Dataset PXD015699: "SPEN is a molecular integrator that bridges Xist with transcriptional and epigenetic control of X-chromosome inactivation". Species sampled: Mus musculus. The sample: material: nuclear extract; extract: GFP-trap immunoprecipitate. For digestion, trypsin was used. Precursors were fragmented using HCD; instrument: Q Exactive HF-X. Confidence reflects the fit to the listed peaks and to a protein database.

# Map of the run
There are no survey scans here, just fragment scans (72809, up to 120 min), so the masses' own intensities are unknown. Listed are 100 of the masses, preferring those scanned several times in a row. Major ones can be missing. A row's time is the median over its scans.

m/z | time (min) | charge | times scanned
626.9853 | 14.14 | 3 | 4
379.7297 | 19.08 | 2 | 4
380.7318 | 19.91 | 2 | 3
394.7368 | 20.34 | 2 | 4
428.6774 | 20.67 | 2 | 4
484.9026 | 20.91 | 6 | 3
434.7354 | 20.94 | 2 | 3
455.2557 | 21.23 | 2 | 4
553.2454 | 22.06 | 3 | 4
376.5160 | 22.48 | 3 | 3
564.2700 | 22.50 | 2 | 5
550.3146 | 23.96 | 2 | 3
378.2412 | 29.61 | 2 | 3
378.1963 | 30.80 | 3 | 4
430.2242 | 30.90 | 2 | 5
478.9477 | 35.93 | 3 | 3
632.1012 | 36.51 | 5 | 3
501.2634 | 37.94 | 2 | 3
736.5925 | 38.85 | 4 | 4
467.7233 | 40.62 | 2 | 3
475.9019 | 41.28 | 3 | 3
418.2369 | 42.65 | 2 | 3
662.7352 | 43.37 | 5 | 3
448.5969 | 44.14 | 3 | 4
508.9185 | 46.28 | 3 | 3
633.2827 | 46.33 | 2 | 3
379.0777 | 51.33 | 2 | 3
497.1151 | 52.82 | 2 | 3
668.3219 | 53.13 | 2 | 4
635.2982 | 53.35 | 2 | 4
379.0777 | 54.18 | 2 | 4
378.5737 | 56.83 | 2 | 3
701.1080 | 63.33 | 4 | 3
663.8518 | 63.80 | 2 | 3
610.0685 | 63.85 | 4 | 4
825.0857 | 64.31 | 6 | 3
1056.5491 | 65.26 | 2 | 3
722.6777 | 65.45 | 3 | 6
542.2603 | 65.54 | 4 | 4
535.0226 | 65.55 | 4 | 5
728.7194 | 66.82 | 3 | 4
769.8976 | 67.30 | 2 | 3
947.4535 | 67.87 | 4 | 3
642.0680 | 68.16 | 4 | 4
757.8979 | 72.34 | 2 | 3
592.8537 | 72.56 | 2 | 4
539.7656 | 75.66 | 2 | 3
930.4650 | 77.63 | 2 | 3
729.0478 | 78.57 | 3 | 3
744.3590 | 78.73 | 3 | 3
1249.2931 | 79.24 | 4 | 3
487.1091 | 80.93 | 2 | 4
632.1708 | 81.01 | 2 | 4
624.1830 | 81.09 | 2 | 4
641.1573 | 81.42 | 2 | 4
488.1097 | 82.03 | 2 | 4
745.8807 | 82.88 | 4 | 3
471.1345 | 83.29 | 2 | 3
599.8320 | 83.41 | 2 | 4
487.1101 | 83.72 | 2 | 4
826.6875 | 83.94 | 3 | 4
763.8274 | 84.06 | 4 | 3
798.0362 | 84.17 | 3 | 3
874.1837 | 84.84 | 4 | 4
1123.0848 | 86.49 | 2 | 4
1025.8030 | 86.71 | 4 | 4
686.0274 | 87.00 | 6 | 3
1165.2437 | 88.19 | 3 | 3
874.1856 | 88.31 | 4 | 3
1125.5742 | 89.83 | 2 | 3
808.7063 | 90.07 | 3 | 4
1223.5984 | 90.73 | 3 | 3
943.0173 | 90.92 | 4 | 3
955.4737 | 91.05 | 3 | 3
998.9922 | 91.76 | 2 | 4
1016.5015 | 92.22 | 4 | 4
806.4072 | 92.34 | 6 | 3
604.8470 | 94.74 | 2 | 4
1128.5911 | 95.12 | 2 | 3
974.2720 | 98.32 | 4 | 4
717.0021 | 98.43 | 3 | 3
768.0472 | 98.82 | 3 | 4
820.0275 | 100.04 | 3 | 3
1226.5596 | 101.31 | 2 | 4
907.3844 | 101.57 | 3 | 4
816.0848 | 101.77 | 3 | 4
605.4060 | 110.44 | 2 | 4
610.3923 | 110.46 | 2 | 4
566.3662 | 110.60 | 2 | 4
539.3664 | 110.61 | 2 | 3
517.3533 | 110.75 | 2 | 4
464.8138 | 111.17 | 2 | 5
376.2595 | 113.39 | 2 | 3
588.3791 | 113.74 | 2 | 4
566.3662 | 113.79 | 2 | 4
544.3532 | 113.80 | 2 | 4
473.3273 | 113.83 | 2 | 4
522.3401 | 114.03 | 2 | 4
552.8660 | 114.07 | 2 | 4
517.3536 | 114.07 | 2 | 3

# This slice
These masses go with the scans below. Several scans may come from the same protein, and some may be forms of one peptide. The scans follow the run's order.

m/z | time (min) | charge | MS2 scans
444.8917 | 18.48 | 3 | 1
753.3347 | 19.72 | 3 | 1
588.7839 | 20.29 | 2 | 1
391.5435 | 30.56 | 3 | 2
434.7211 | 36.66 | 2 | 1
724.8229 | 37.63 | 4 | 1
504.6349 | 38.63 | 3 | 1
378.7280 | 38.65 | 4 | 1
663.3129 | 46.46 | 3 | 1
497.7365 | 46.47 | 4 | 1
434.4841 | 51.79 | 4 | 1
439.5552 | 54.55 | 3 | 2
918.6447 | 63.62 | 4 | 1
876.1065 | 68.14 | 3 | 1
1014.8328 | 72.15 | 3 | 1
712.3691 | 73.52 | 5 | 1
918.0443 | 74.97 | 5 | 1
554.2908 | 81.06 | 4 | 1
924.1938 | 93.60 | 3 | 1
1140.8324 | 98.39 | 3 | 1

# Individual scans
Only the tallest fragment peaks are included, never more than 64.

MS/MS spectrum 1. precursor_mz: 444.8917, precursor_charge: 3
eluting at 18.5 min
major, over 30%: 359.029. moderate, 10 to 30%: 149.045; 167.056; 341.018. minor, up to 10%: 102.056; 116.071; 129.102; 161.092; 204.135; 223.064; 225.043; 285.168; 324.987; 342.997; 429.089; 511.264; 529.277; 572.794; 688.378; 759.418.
Best hit: STSSANPGNSVRR
Confidence: 0.90
Source protein: Kinesin-like protein KIF2C (Kif2c, Q922S8)
Peak identities: 688.378: y6 | 529.277: y10^2 | 572.794: y11^2 | 161.092: a2

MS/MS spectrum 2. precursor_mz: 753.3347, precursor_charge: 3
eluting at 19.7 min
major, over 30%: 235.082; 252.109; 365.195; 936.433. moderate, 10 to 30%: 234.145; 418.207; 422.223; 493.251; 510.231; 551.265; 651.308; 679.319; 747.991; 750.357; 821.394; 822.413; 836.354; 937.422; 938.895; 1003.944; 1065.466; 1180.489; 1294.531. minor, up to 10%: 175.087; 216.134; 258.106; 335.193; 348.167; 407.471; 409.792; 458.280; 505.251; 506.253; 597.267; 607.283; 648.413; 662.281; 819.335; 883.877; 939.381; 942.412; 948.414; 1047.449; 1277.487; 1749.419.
Best hit: NHLQDNNKNDEDAAQESTSK
Confidence: 0.99
Source protein: DNA annealing helicase and endonuclease ZRANB3 (Zranb3, Q6NZP1)
Peak identities: 234.145: y2 | 335.193: y3 | 422.223: y4 | 551.265: y5 | 679.319: y6 | 750.357: y7 | 821.394: y8 | 936.433: y9 | 1065.466: y10 | 1180.489: y11 | 1294.531: y12 | 1003.944: y18^2 | 252.109: b2 | 365.195: b3 | 493.251: b4 | 836.354: b7 | 597.267: b10^2 | 216.134: y2-H2O | 1047.449: y10-H2O | 938.895: y17-NH3^2 | 235.082: b2-NH3 | 348.167: b3-NH3 | 819.335: b7-NH3 | 258.106: internal-QE

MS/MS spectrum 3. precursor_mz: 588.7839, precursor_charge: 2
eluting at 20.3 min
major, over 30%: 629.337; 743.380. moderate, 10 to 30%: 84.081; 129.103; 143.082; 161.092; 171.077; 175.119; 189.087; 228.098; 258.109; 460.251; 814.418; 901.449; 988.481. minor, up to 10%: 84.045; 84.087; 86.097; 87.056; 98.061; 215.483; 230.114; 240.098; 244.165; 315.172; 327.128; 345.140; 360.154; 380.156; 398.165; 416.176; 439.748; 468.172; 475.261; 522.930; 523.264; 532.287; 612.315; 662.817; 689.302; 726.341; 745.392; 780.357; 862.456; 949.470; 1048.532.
Best hit: STSSANPGNSVR
Confidence: 0.99
Source protein: Kinesin-like protein KIF2C (Kif2c, Q922S8)
Peak identities: 175.119: y1 | 475.261: y4 | 532.287: y5 | 629.337: y6 | 315.172: y6^2 | 743.380: y7 | 814.418: y8 | 901.449: y9 | 988.481: y10 | 189.087: b2 | 612.315: y6-NH3 | 171.077: b2-H2O | 258.109: b3-H2O | 345.140: b4-H2O | 416.176: b5-H2O | 161.092: a2 | 360.154: internal-SSAN | 87.056: imm. N

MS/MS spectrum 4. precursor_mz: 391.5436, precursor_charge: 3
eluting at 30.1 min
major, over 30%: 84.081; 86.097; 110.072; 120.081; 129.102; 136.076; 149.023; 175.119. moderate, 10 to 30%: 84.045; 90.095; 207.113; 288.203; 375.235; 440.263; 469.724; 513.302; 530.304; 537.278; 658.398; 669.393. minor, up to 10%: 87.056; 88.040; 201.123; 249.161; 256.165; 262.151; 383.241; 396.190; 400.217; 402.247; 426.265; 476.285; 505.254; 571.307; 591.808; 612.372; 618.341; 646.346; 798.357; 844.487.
Best hit: VDNWKQNLR
Confidence: 0.99
Source protein: Ubiquitin carboxyl-terminal hydrolase 22 (Usp22, Q5DU02)
Peak identities: 175.119: y1 | 288.203: y2 | 402.247: y3 | 530.304: y4 | 658.398: y5 | 844.487: y6 | 537.278: y8^2 | 84.045: imm. Q-NH3 | 84.081: imm. K-NH3 | 86.097: imm. L/I | 87.056: imm. N | 88.040: imm. D

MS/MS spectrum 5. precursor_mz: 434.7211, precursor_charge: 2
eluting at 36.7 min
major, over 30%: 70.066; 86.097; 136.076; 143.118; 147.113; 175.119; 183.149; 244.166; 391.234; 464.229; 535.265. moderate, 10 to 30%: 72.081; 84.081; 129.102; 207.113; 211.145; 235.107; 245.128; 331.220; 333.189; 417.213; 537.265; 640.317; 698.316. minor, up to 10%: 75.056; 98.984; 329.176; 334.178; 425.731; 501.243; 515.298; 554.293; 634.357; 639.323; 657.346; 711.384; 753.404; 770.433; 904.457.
Best hit: GIYAMASR
Confidence: 0.98
Source protein: Kinesin-like protein KIF2C (Kif2c, Q922S8)
Peak identities: 175.119: y1 | 333.189: y3 | 464.229: y4 | 535.265: y5 | 334.178: b3 | 245.128: y2-NH3 | 143.118: a2 | 207.113: internal-YA-CO | 235.107: internal-YA | 86.097: imm. L/I | 136.076: imm. Y

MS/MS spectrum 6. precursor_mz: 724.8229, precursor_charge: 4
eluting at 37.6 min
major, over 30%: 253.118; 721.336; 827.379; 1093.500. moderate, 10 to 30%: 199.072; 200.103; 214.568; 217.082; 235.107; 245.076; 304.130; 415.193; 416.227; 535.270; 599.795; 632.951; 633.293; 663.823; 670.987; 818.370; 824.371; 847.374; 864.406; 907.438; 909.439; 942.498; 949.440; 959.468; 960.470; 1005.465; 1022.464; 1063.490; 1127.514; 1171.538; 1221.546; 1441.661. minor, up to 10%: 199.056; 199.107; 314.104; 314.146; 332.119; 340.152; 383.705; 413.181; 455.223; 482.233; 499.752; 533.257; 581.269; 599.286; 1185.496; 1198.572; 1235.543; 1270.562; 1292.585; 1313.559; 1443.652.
Best hit: KQQQEREAAEQDPDKDIDESESSSF
Confidence: 0.99
Source protein: Crooked neck-like protein 1 (Crnkl1, P63154)
Peak identities: 253.118: y2 | 340.152: y3 | 499.752: b8^2 | 535.270: b9^2 | 1198.572: b10 | 599.795: b10^2 | 663.823: b11^2 | 1441.661: b12 | 721.336: b12^2 | 827.379: b14^2 | 632.951: b16^3 | 1005.465: b17^2 | 1127.514: b19^2 | 1235.543: b21^2 | 235.107: y2-H2O | 909.439: b7-H2O | 455.223: b7-H2O^2 | 818.370: b14-H2O^2 | 1270.562: b22-NH3^2 | 1313.559: b23-H2O^2 | 199.072: internal-ES-H2O | 217.082: internal-ES | 245.076: internal-DE | 415.193: internal-ERE

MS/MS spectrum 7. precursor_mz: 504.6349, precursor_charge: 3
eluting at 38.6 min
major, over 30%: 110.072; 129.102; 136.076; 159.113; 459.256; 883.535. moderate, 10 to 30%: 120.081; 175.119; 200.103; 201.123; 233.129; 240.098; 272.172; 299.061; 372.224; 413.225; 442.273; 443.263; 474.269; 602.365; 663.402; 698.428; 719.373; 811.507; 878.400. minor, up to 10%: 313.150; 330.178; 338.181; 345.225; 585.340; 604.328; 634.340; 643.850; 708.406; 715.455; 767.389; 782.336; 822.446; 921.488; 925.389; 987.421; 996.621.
Best hit: SVNSKIPALKEGLR
Confidence: 0.99
Source protein: Kinesin-like protein KIF2C (Kif2c, Q922S8)
Peak identities: 175.119: y1 | 345.225: y3 | 474.269: y4 | 602.365: y5 | 715.455: y6 | 883.535: y8 | 442.273: y8^2 | 996.621: y9 | 663.402: y12^2 | 585.340: y5-NH3 | 698.428: y6-NH3 | 708.406: b7-H2O | 159.113: a2 | 330.178: internal-NSK | 443.263: internal-NSKI

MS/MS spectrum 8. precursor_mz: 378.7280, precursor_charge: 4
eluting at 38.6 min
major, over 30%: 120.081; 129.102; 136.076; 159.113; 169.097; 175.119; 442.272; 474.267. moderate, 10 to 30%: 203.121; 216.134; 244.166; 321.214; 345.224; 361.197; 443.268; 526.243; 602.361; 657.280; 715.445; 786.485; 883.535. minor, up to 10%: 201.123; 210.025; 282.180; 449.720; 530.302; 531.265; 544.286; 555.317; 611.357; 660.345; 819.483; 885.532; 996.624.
Same neutral mass as scan 7, in a different charge state and at about the same time. Shared peaks include that scan's y1, y3, y4, y5, y6, y8, y8^2 and y9.
Best hit: SVNSKIPALKEGLR
Confidence: 0.99
Source protein: Kinesin-like protein KIF2C (Kif2c, Q922S8)
Peak identities: 175.119: y1 | 345.224: y3 | 474.267: y4 | 602.361: y5 | 715.445: y6 | 786.485: y7 | 883.535: y8 | 442.272: y8^2 | 996.624: y9 | 169.097: b2-H2O | 611.357: b6-H2O | 159.113: a2 | 216.134: internal-SK | 282.180: internal-IPA

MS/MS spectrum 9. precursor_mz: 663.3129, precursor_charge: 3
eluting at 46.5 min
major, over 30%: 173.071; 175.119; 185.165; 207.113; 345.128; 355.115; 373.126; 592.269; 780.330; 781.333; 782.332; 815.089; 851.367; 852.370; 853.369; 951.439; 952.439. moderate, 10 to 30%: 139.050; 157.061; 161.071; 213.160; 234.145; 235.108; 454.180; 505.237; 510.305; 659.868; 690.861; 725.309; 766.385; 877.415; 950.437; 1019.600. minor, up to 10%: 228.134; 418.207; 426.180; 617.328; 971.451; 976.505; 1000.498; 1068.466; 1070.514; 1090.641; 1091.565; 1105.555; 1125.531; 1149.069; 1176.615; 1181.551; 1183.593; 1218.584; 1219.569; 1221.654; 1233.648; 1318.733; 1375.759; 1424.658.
Best hit: SFEDEFGTVSDKERVDK
Confidence: 0.90
Source protein: Crooked neck-like protein 1 (Crnkl1, P63154)
Peak identities: 976.505: y8 | 1176.615: y10 | 1233.648: y11 | 617.328: y11^2 | 690.861: y12^2 | 877.415: y15^2 | 235.108: b2 | 207.113: a2

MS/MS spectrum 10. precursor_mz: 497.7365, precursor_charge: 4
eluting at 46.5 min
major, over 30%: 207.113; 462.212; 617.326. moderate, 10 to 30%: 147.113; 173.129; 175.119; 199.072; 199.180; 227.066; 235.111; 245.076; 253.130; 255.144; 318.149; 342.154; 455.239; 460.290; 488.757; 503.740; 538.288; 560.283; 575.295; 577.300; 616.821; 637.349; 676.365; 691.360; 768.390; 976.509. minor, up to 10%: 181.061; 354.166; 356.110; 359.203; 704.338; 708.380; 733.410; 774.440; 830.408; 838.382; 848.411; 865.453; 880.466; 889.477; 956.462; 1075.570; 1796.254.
The same neutral mass as scan 9, in a different charge state and at about the same time. Shared peaks include that scan's b2, y8 and y11^2.
Best hit: SFEDEFGTVSDKERVDK
Confidence: 0.90
Source protein: Crooked neck-like protein 1 (Crnkl1, P63154)
Peak identities: 147.113: y1 | 774.440: y6 | 889.477: y7 | 976.509: y8 | 488.757: y8^2 | 1075.570: y9 | 538.288: y9^2 | 359.203: y9^3 | 617.326: y11^2 | 235.111: b2 | 207.113: a2

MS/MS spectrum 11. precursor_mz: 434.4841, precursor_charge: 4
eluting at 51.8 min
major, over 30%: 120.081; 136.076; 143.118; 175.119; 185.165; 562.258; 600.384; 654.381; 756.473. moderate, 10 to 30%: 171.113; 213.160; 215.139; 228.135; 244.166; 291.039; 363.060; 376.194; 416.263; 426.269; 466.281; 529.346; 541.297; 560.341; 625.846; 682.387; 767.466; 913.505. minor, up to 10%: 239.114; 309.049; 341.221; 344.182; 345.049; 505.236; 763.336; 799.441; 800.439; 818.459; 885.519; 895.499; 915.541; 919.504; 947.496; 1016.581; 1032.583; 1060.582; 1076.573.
Best hit: LTQVLRDSFIGENSR
Confidence: 0.99
Source protein: Kinesin-like protein KIF2C (Kif2c, Q922S8) (or a close relative)
Peak identities: 175.119: y1 | 376.194: y3 | 505.236: y4 | 562.258: y5 | 215.139: b2 | 913.505: b8 | 1060.582: b9 | 895.499: b8-H2O | 885.519: a8 | 1032.583: a9 | 341.221: internal-QVL | 120.081: imm. F

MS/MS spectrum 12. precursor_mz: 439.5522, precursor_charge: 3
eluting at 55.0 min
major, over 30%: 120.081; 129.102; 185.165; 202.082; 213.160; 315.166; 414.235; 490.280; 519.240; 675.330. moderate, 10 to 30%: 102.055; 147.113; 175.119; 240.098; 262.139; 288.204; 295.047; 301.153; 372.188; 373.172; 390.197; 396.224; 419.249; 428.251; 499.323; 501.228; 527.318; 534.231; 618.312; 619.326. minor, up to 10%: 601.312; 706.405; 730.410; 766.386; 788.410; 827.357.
Best hit: QAHVDFEAMLR
Confidence: 0.99
Source protein: Splicing factor YJU2 (Yju2, Q9D6J3)
Peak identities: 175.119: y1 | 288.204: y2 | 419.249: y3 | 490.280: y4 | 619.326: y5 | 766.386: y6 | 827.357: b7 | 601.312: y5-H2O | 534.231: b5-NH3 | 102.055: imm. E | 120.081: imm. F
Likely interfering peptide: IVSNLLGVEQDK [z=3] - 147.113: y1 | 213.160: b2 | 262.139: y2 | 390.197: y3 | 414.235: b4 | 519.240: y4 | 527.318: b5 | 618.312: y5 | 675.330: y6 | 788.410: y7

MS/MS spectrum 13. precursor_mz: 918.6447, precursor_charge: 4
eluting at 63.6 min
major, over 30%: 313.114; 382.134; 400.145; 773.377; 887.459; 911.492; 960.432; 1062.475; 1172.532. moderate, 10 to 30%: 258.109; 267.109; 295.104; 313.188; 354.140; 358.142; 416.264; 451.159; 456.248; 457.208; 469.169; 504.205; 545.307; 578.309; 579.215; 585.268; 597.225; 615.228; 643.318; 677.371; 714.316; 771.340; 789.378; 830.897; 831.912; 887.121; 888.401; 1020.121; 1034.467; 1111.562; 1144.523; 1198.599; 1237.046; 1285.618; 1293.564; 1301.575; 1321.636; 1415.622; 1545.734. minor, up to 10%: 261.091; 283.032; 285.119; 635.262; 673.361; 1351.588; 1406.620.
Best hit: [Gln->pyro-Glu]-QGSGSSQPMEVQEGYGFGSDDPYSSAEPHVSGMKR
Confidence: 0.90
Source protein: Transcription intermediary factor 1-beta (Trim28, Q62318)
Peak identities: 578.309: y5 | 677.371: y6 | 911.492: y8 | 456.248: y8^2 | 1111.562: y10 | 1198.599: y11 | 1285.618: y12 | 643.318: y12^2 | 1545.734: y14 | 773.377: y14^2 | 830.897: y15^2 | 888.401: y16^2 | 960.432: y18^2 | 1062.475: y20^2 | 1172.532: y22^2 | 1237.046: y23^2 | 313.114: b4 | 400.145: b5 | 615.228: b7 | 1406.620: y26-NH3^2 | 295.104: b4-H2O | 382.134: b5-H2O | 469.169: b6-H2O | 597.225: b7-H2O | 285.119: a4 | 258.109: internal-QE | 261.091: internal-ME | 358.142: internal-PME | 457.208: internal-PMEV | 585.268: internal-PMEVQ | 635.262: internal-PYSSAE | 714.316: internal-PMEVQE

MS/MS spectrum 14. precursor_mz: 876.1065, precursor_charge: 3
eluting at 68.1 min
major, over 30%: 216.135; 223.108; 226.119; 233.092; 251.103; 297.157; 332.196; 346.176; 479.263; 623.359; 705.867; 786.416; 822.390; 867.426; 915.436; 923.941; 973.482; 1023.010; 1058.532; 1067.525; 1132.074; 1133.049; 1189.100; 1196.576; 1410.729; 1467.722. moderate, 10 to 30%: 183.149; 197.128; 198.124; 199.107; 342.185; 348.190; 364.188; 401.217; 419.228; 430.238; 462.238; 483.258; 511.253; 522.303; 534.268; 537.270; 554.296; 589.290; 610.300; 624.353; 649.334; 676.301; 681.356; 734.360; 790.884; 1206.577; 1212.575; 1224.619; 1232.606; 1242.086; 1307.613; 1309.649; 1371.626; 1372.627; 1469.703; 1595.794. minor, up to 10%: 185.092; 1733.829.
Best hit: YSLFAVVNHQGTLESGHYTSFIR
Confidence: 0.99
Source protein: Ubiquitin carboxyl-terminal hydrolase 22 (Usp22, Q5DU02) (or a close relative)
Peak identities: 522.303: y4 | 623.359: y5 | 786.416: y6 | 462.238: y7^2 | 1067.525: y9 | 534.268: y9^2 | 1196.576: y10 | 1309.649: y11 | 1410.729: y12 | 705.867: y12^2 | 1467.722: y13 | 734.360: y13^2 | 1595.794: y14 | 923.941: y16^2 | 973.482: y17^2 | 1023.010: y18^2 | 1058.532: y19^2 | 1132.074: y20^2 | 251.103: b2 | 364.188: b3 | 511.253: b4 | 681.356: b6 | 915.436: y16-NH3^2 | 233.092: b2-H2O | 346.176: b3-H2O | 223.108: a2 | 483.258: a4 | 332.196: internal-LFA | 348.190: internal-SLF | 419.228: internal-SLFA

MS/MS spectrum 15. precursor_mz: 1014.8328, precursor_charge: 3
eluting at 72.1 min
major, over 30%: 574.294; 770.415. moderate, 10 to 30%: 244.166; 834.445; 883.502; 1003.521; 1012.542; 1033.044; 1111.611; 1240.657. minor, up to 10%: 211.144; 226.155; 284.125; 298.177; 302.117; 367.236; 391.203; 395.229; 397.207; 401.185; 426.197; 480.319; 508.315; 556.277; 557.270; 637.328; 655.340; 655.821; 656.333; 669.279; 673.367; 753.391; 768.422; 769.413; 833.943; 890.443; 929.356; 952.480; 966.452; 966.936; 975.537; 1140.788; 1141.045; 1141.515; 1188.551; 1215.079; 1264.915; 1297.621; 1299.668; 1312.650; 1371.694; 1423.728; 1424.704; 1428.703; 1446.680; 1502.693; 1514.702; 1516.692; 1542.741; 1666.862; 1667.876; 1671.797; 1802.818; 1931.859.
Best hit: MSTVSEVRIPAQENEMEVELPVPTNSR
Confidence: 0.99
Source protein: Kinesin-like protein KIF2C (Kif2c, Q922S8)
Peak identities: 574.294: y5 | 673.367: y6 | 770.415: y7 | 883.502: y8 | 1012.542: y9 | 1111.611: y10 | 1240.657: y11 | 1371.694: y12 | 1312.650: y23^2 | 890.443: b8 | 1003.521: b9 | 1299.668: b12 | 1428.703: b13 | 1542.741: b14 | 1671.797: b15 | 1802.818: b16 | 1931.859: b17 | 966.452: b17^2 | 556.277: y5-H2O | 557.270: y5-NH3 | 655.340: y6-H2O | 656.333: y6-NH3 | 753.391: y7-NH3 | 302.117: b3-H2O | 401.185: b4-H2O | 211.144: internal-IP | 298.177: internal-VPT | 395.229: internal-PVPT | 426.197: internal-PAQE | 669.279: internal-PAQENE

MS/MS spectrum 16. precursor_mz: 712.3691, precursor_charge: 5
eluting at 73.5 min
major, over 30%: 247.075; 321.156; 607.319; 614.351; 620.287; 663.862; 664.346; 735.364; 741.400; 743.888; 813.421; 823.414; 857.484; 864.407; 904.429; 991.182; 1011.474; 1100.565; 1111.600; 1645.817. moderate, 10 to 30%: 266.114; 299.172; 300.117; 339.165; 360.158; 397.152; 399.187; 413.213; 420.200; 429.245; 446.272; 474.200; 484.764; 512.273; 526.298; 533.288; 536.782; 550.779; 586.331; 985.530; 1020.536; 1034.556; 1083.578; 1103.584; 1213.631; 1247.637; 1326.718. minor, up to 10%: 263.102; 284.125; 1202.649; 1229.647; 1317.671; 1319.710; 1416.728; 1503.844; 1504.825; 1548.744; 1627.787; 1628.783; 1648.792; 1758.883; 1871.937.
Best hit: DMLNIPSSASHSLHPVLLPSDVFDQPQSVGNKK
Confidence: 0.90
Source protein: RNA-binding region-containing protein 3 (Rnpc3, Q3UZ01)
Peak identities: 446.272: y4 | 857.484: y8 | 429.245: y8^2 | 985.530: y9 | 1100.565: y10 | 550.779: y10^2 | 1247.637: y11 | 1548.744: y14 | 1645.817: y15 | 823.414: y15^2 | 1758.883: y16 | 1034.556: y19^2 | 991.182: y28^3 | 247.075: b2 | 360.158: b3 | 474.200: b4 | 484.764: y9-NH3^2 | 1627.787: y15-H2O | 1628.783: y15-NH3 | 300.117: internal-PSD | 399.187: internal-PSDV

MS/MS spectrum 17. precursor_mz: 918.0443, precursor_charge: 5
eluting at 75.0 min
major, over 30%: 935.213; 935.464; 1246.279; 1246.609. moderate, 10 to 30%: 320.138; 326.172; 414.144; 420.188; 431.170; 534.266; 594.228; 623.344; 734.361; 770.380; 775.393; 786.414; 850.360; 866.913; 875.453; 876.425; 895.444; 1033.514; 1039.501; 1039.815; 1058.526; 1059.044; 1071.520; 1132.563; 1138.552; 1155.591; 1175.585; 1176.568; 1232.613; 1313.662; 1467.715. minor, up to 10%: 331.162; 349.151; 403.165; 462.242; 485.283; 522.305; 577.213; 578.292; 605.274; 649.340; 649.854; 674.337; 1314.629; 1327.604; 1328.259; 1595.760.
Against scan 14, the neutral mass is about 1959.89 Da heavier. Recurring here: scan 14's y5, y6, y7^2, y9^2, y13, y13^2, y14 and y19^2.
Best hit: MNGQYQQPLDSLNNDNKYSLFAVVNHQGTLESGHYTSFIR
Confidence: 0.90
Source protein: Ubiquitin carboxyl-terminal hydrolase 22 (Usp22, Q5DU02)
Peak identities: 522.305: y4 | 623.344: y5 | 786.414: y6 | 462.242: y7^2 | 534.266: y9^2 | 1467.715: y13 | 734.361: y13^2 | 1595.760: y14 | 866.913: y15^2 | 578.292: y15^3 | 1058.526: y19^2 | 1313.662: y23^2 | 1246.279: y33^3 | 431.170: b4 | 594.228: b5 | 850.360: b7 | 414.144: b4-NH3 | 577.213: b5-NH3 | 326.172: internal-PLD | 349.151: internal-GQY | 420.188: internal-QYQ | 1246.609: y33^3 M+1

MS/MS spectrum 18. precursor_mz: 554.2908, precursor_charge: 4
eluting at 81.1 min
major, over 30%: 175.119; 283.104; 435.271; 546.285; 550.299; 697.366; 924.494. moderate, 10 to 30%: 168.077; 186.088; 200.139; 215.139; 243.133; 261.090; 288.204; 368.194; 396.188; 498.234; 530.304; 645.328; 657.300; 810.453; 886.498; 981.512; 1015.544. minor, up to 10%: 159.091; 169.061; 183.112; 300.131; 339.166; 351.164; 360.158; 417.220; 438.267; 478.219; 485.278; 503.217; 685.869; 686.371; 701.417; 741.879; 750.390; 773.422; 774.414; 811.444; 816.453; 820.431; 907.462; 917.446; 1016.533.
Best hit: LEMEVLENLQELKDLNQR
Confidence: 0.99
Source protein: Splicing factor YJU2 (Yju2, Q9D6J3)
Peak identities: 175.119: y1 | 417.220: y3 | 530.304: y4 | 645.328: y5 | 773.422: y6 | 886.498: y7 | 1015.544: y8 | 685.869: y11^2 | 750.390: y12^2 | 243.133: b2 | 503.217: b4 | 741.879: y12-NH3^2 | 697.366: b6-H2O | 215.139: a2 | 360.158: internal-MEV | 686.371: y11^2 M+1

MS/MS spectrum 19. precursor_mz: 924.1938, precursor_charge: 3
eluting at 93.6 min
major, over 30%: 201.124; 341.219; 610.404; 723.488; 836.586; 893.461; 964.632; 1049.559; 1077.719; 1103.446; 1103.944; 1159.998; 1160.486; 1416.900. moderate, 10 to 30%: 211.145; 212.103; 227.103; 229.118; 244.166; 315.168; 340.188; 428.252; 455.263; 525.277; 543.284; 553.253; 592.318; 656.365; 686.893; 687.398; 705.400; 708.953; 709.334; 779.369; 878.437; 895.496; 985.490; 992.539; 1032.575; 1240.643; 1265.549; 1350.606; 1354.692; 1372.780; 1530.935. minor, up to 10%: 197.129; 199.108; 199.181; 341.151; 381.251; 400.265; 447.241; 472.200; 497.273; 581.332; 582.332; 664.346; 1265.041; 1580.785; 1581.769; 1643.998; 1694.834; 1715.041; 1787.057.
Best hit: GKEIDIDDVAAINPELLQLLPLRPK
Confidence: 0.99
Source protein: Kinesin-like protein KIF2C (Kif2c, Q922S8)
Peak identities: 244.166: y2 | 400.265: y3 | 610.404: y5 | 723.488: y6 | 836.586: y7 | 964.632: y8 | 1077.719: y9 | 1416.900: y12 | 708.953: y12^2 | 1530.935: y13 | 1715.041: y15 | 315.168: b3 | 428.252: b4 | 543.284: b5 | 656.365: b6 | 985.490: b9 | 1240.643: b12 | 1354.692: b13 | 1580.785: b15 | 525.277: b5-H2O | 340.188: internal-PEL | 581.332: internal-PELLQ

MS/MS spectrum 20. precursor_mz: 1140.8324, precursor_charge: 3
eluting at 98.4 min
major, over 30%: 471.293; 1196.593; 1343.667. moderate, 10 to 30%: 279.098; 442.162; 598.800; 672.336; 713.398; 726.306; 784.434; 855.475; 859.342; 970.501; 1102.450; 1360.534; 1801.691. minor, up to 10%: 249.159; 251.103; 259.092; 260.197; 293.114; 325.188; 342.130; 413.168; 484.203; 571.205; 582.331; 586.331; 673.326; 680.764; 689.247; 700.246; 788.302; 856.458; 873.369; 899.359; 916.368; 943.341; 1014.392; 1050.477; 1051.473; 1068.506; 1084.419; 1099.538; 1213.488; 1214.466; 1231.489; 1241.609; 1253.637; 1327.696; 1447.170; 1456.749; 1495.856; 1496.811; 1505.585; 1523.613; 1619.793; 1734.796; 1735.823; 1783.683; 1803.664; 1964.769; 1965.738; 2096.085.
Best hit: VQADDGSDAGWEEYYDYIFPEDAANQPNLK
Confidence: 0.99
Source protein: Crooked neck-like protein 1 (Crnkl1, P63154)
Peak identities: 260.197: y2 | 471.293: y4 | 713.398: y6 | 784.434: y7 | 855.475: y8 | 970.501: y9 | 1099.538: y10 | 1196.593: y11 | 598.800: y11^2 | 1343.667: y12 | 672.336: y12^2 | 1456.749: y13 | 1619.793: y14 | 788.302: b8 | 859.342: b9 | 916.368: b10 | 1102.450: b11 | 1231.489: b12 | 1360.534: b13 | 1523.613: b14 | 1801.691: b16 | 1964.769: b17 | 582.331: y5-NH3 | 1213.488: b12-H2O | 1214.466: b12-NH3 | 1505.585: b14-H2O | 1783.683: b16-H2O | 251.103: internal-YD-CO | 259.092: internal-EE | 279.098: internal-YD | 293.114: internal-EY | 325.188: internal-PNL | 342.130: internal-PED | 413.168: internal-PEDA | 442.162: internal-YYD | 484.203: internal-PEDAA | 571.205: internal-EYYD

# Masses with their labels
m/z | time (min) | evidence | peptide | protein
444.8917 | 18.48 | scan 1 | STSSANPGNSVRR | Kif2c
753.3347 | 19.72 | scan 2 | NHLQDNNKNDEDAAQESTSK | Zranb3
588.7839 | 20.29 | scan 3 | STSSANPGNSVR | Kif2c
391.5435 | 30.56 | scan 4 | VDNWKQNLR | Usp22
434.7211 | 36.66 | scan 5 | GIYAMASR | Kif2c
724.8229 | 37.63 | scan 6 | KQQQEREAAEQDPDKDIDESESSSF | Crnkl1
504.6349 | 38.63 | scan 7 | SVNSKIPALKEGLR | Kif2c
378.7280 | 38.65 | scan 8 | SVNSKIPALKEGLR | Kif2c
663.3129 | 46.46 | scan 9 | SFEDEFGTVSDKERVDK | Crnkl1
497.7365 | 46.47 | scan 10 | SFEDEFGTVSDKERVDK | Crnkl1
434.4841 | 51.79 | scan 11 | LTQVLRDSFIGENSR | Kif2c (or a close relative)
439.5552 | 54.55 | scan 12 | QAHVDFEAMLR | Yju2
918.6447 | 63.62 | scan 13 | [Gln->pyro-Glu]-QGSGSSQPMEVQEGYGFGSDDPYSSAEPHVSGMKR | Trim28
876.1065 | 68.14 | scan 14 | YSLFAVVNHQGTLESGHYTSFIR | Usp22 (or a close relative)
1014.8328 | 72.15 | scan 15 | MSTVSEVRIPAQENEMEVELPVPTNSR | Kif2c
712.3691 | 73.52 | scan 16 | DMLNIPSSASHSLHPVLLPSDVFDQPQSVGNKK | Rnpc3
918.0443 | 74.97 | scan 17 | MNGQYQQPLDSLNNDNKYSLFAVVNHQGTLESGHYTSFIR | Usp22
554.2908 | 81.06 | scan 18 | LEMEVLENLQELKDLNQR | Yju2
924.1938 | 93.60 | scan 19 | GKEIDIDDVAAINPELLQLLPLRPK | Kif2c
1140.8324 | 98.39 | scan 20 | VQADDGSDAGWEEYYDYIFPEDAANQPNLK | Crnkl1

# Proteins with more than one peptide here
- Scans 1, 3, 5, 7, 8, 11, 15 and 19: 7 peptides of Kinesin-like protein KIF2C (Kif2c, Q922S8). These scans cover residues 50-74, 92-105, 111-137, 174-186, 368-375 and 540-554 of its 721 residues. 1 of the peptides could also come from a close relative.
- Scans 4, 14 and 17: 3 peptides of Ubiquitin carboxyl-terminal hydrolase 22 (Usp22, Q5DU02). These scans cover residues 31-39 and 446-485 of its 525 residues. 1 of the peptides could also come from a close relative.
- Scans 6, 9, 10 and 20: 3 peptides of Crooked neck-like protein 1 (Crnkl1, P63154). These scans cover residues 599-615, 627-656 and 666-690 of its 690 residues.
- Scans 12 and 18: 2 peptides of Splicing factor YJU2 (Yju2, Q9D6J3). These scans cover residues 146-174 of its 314 residues.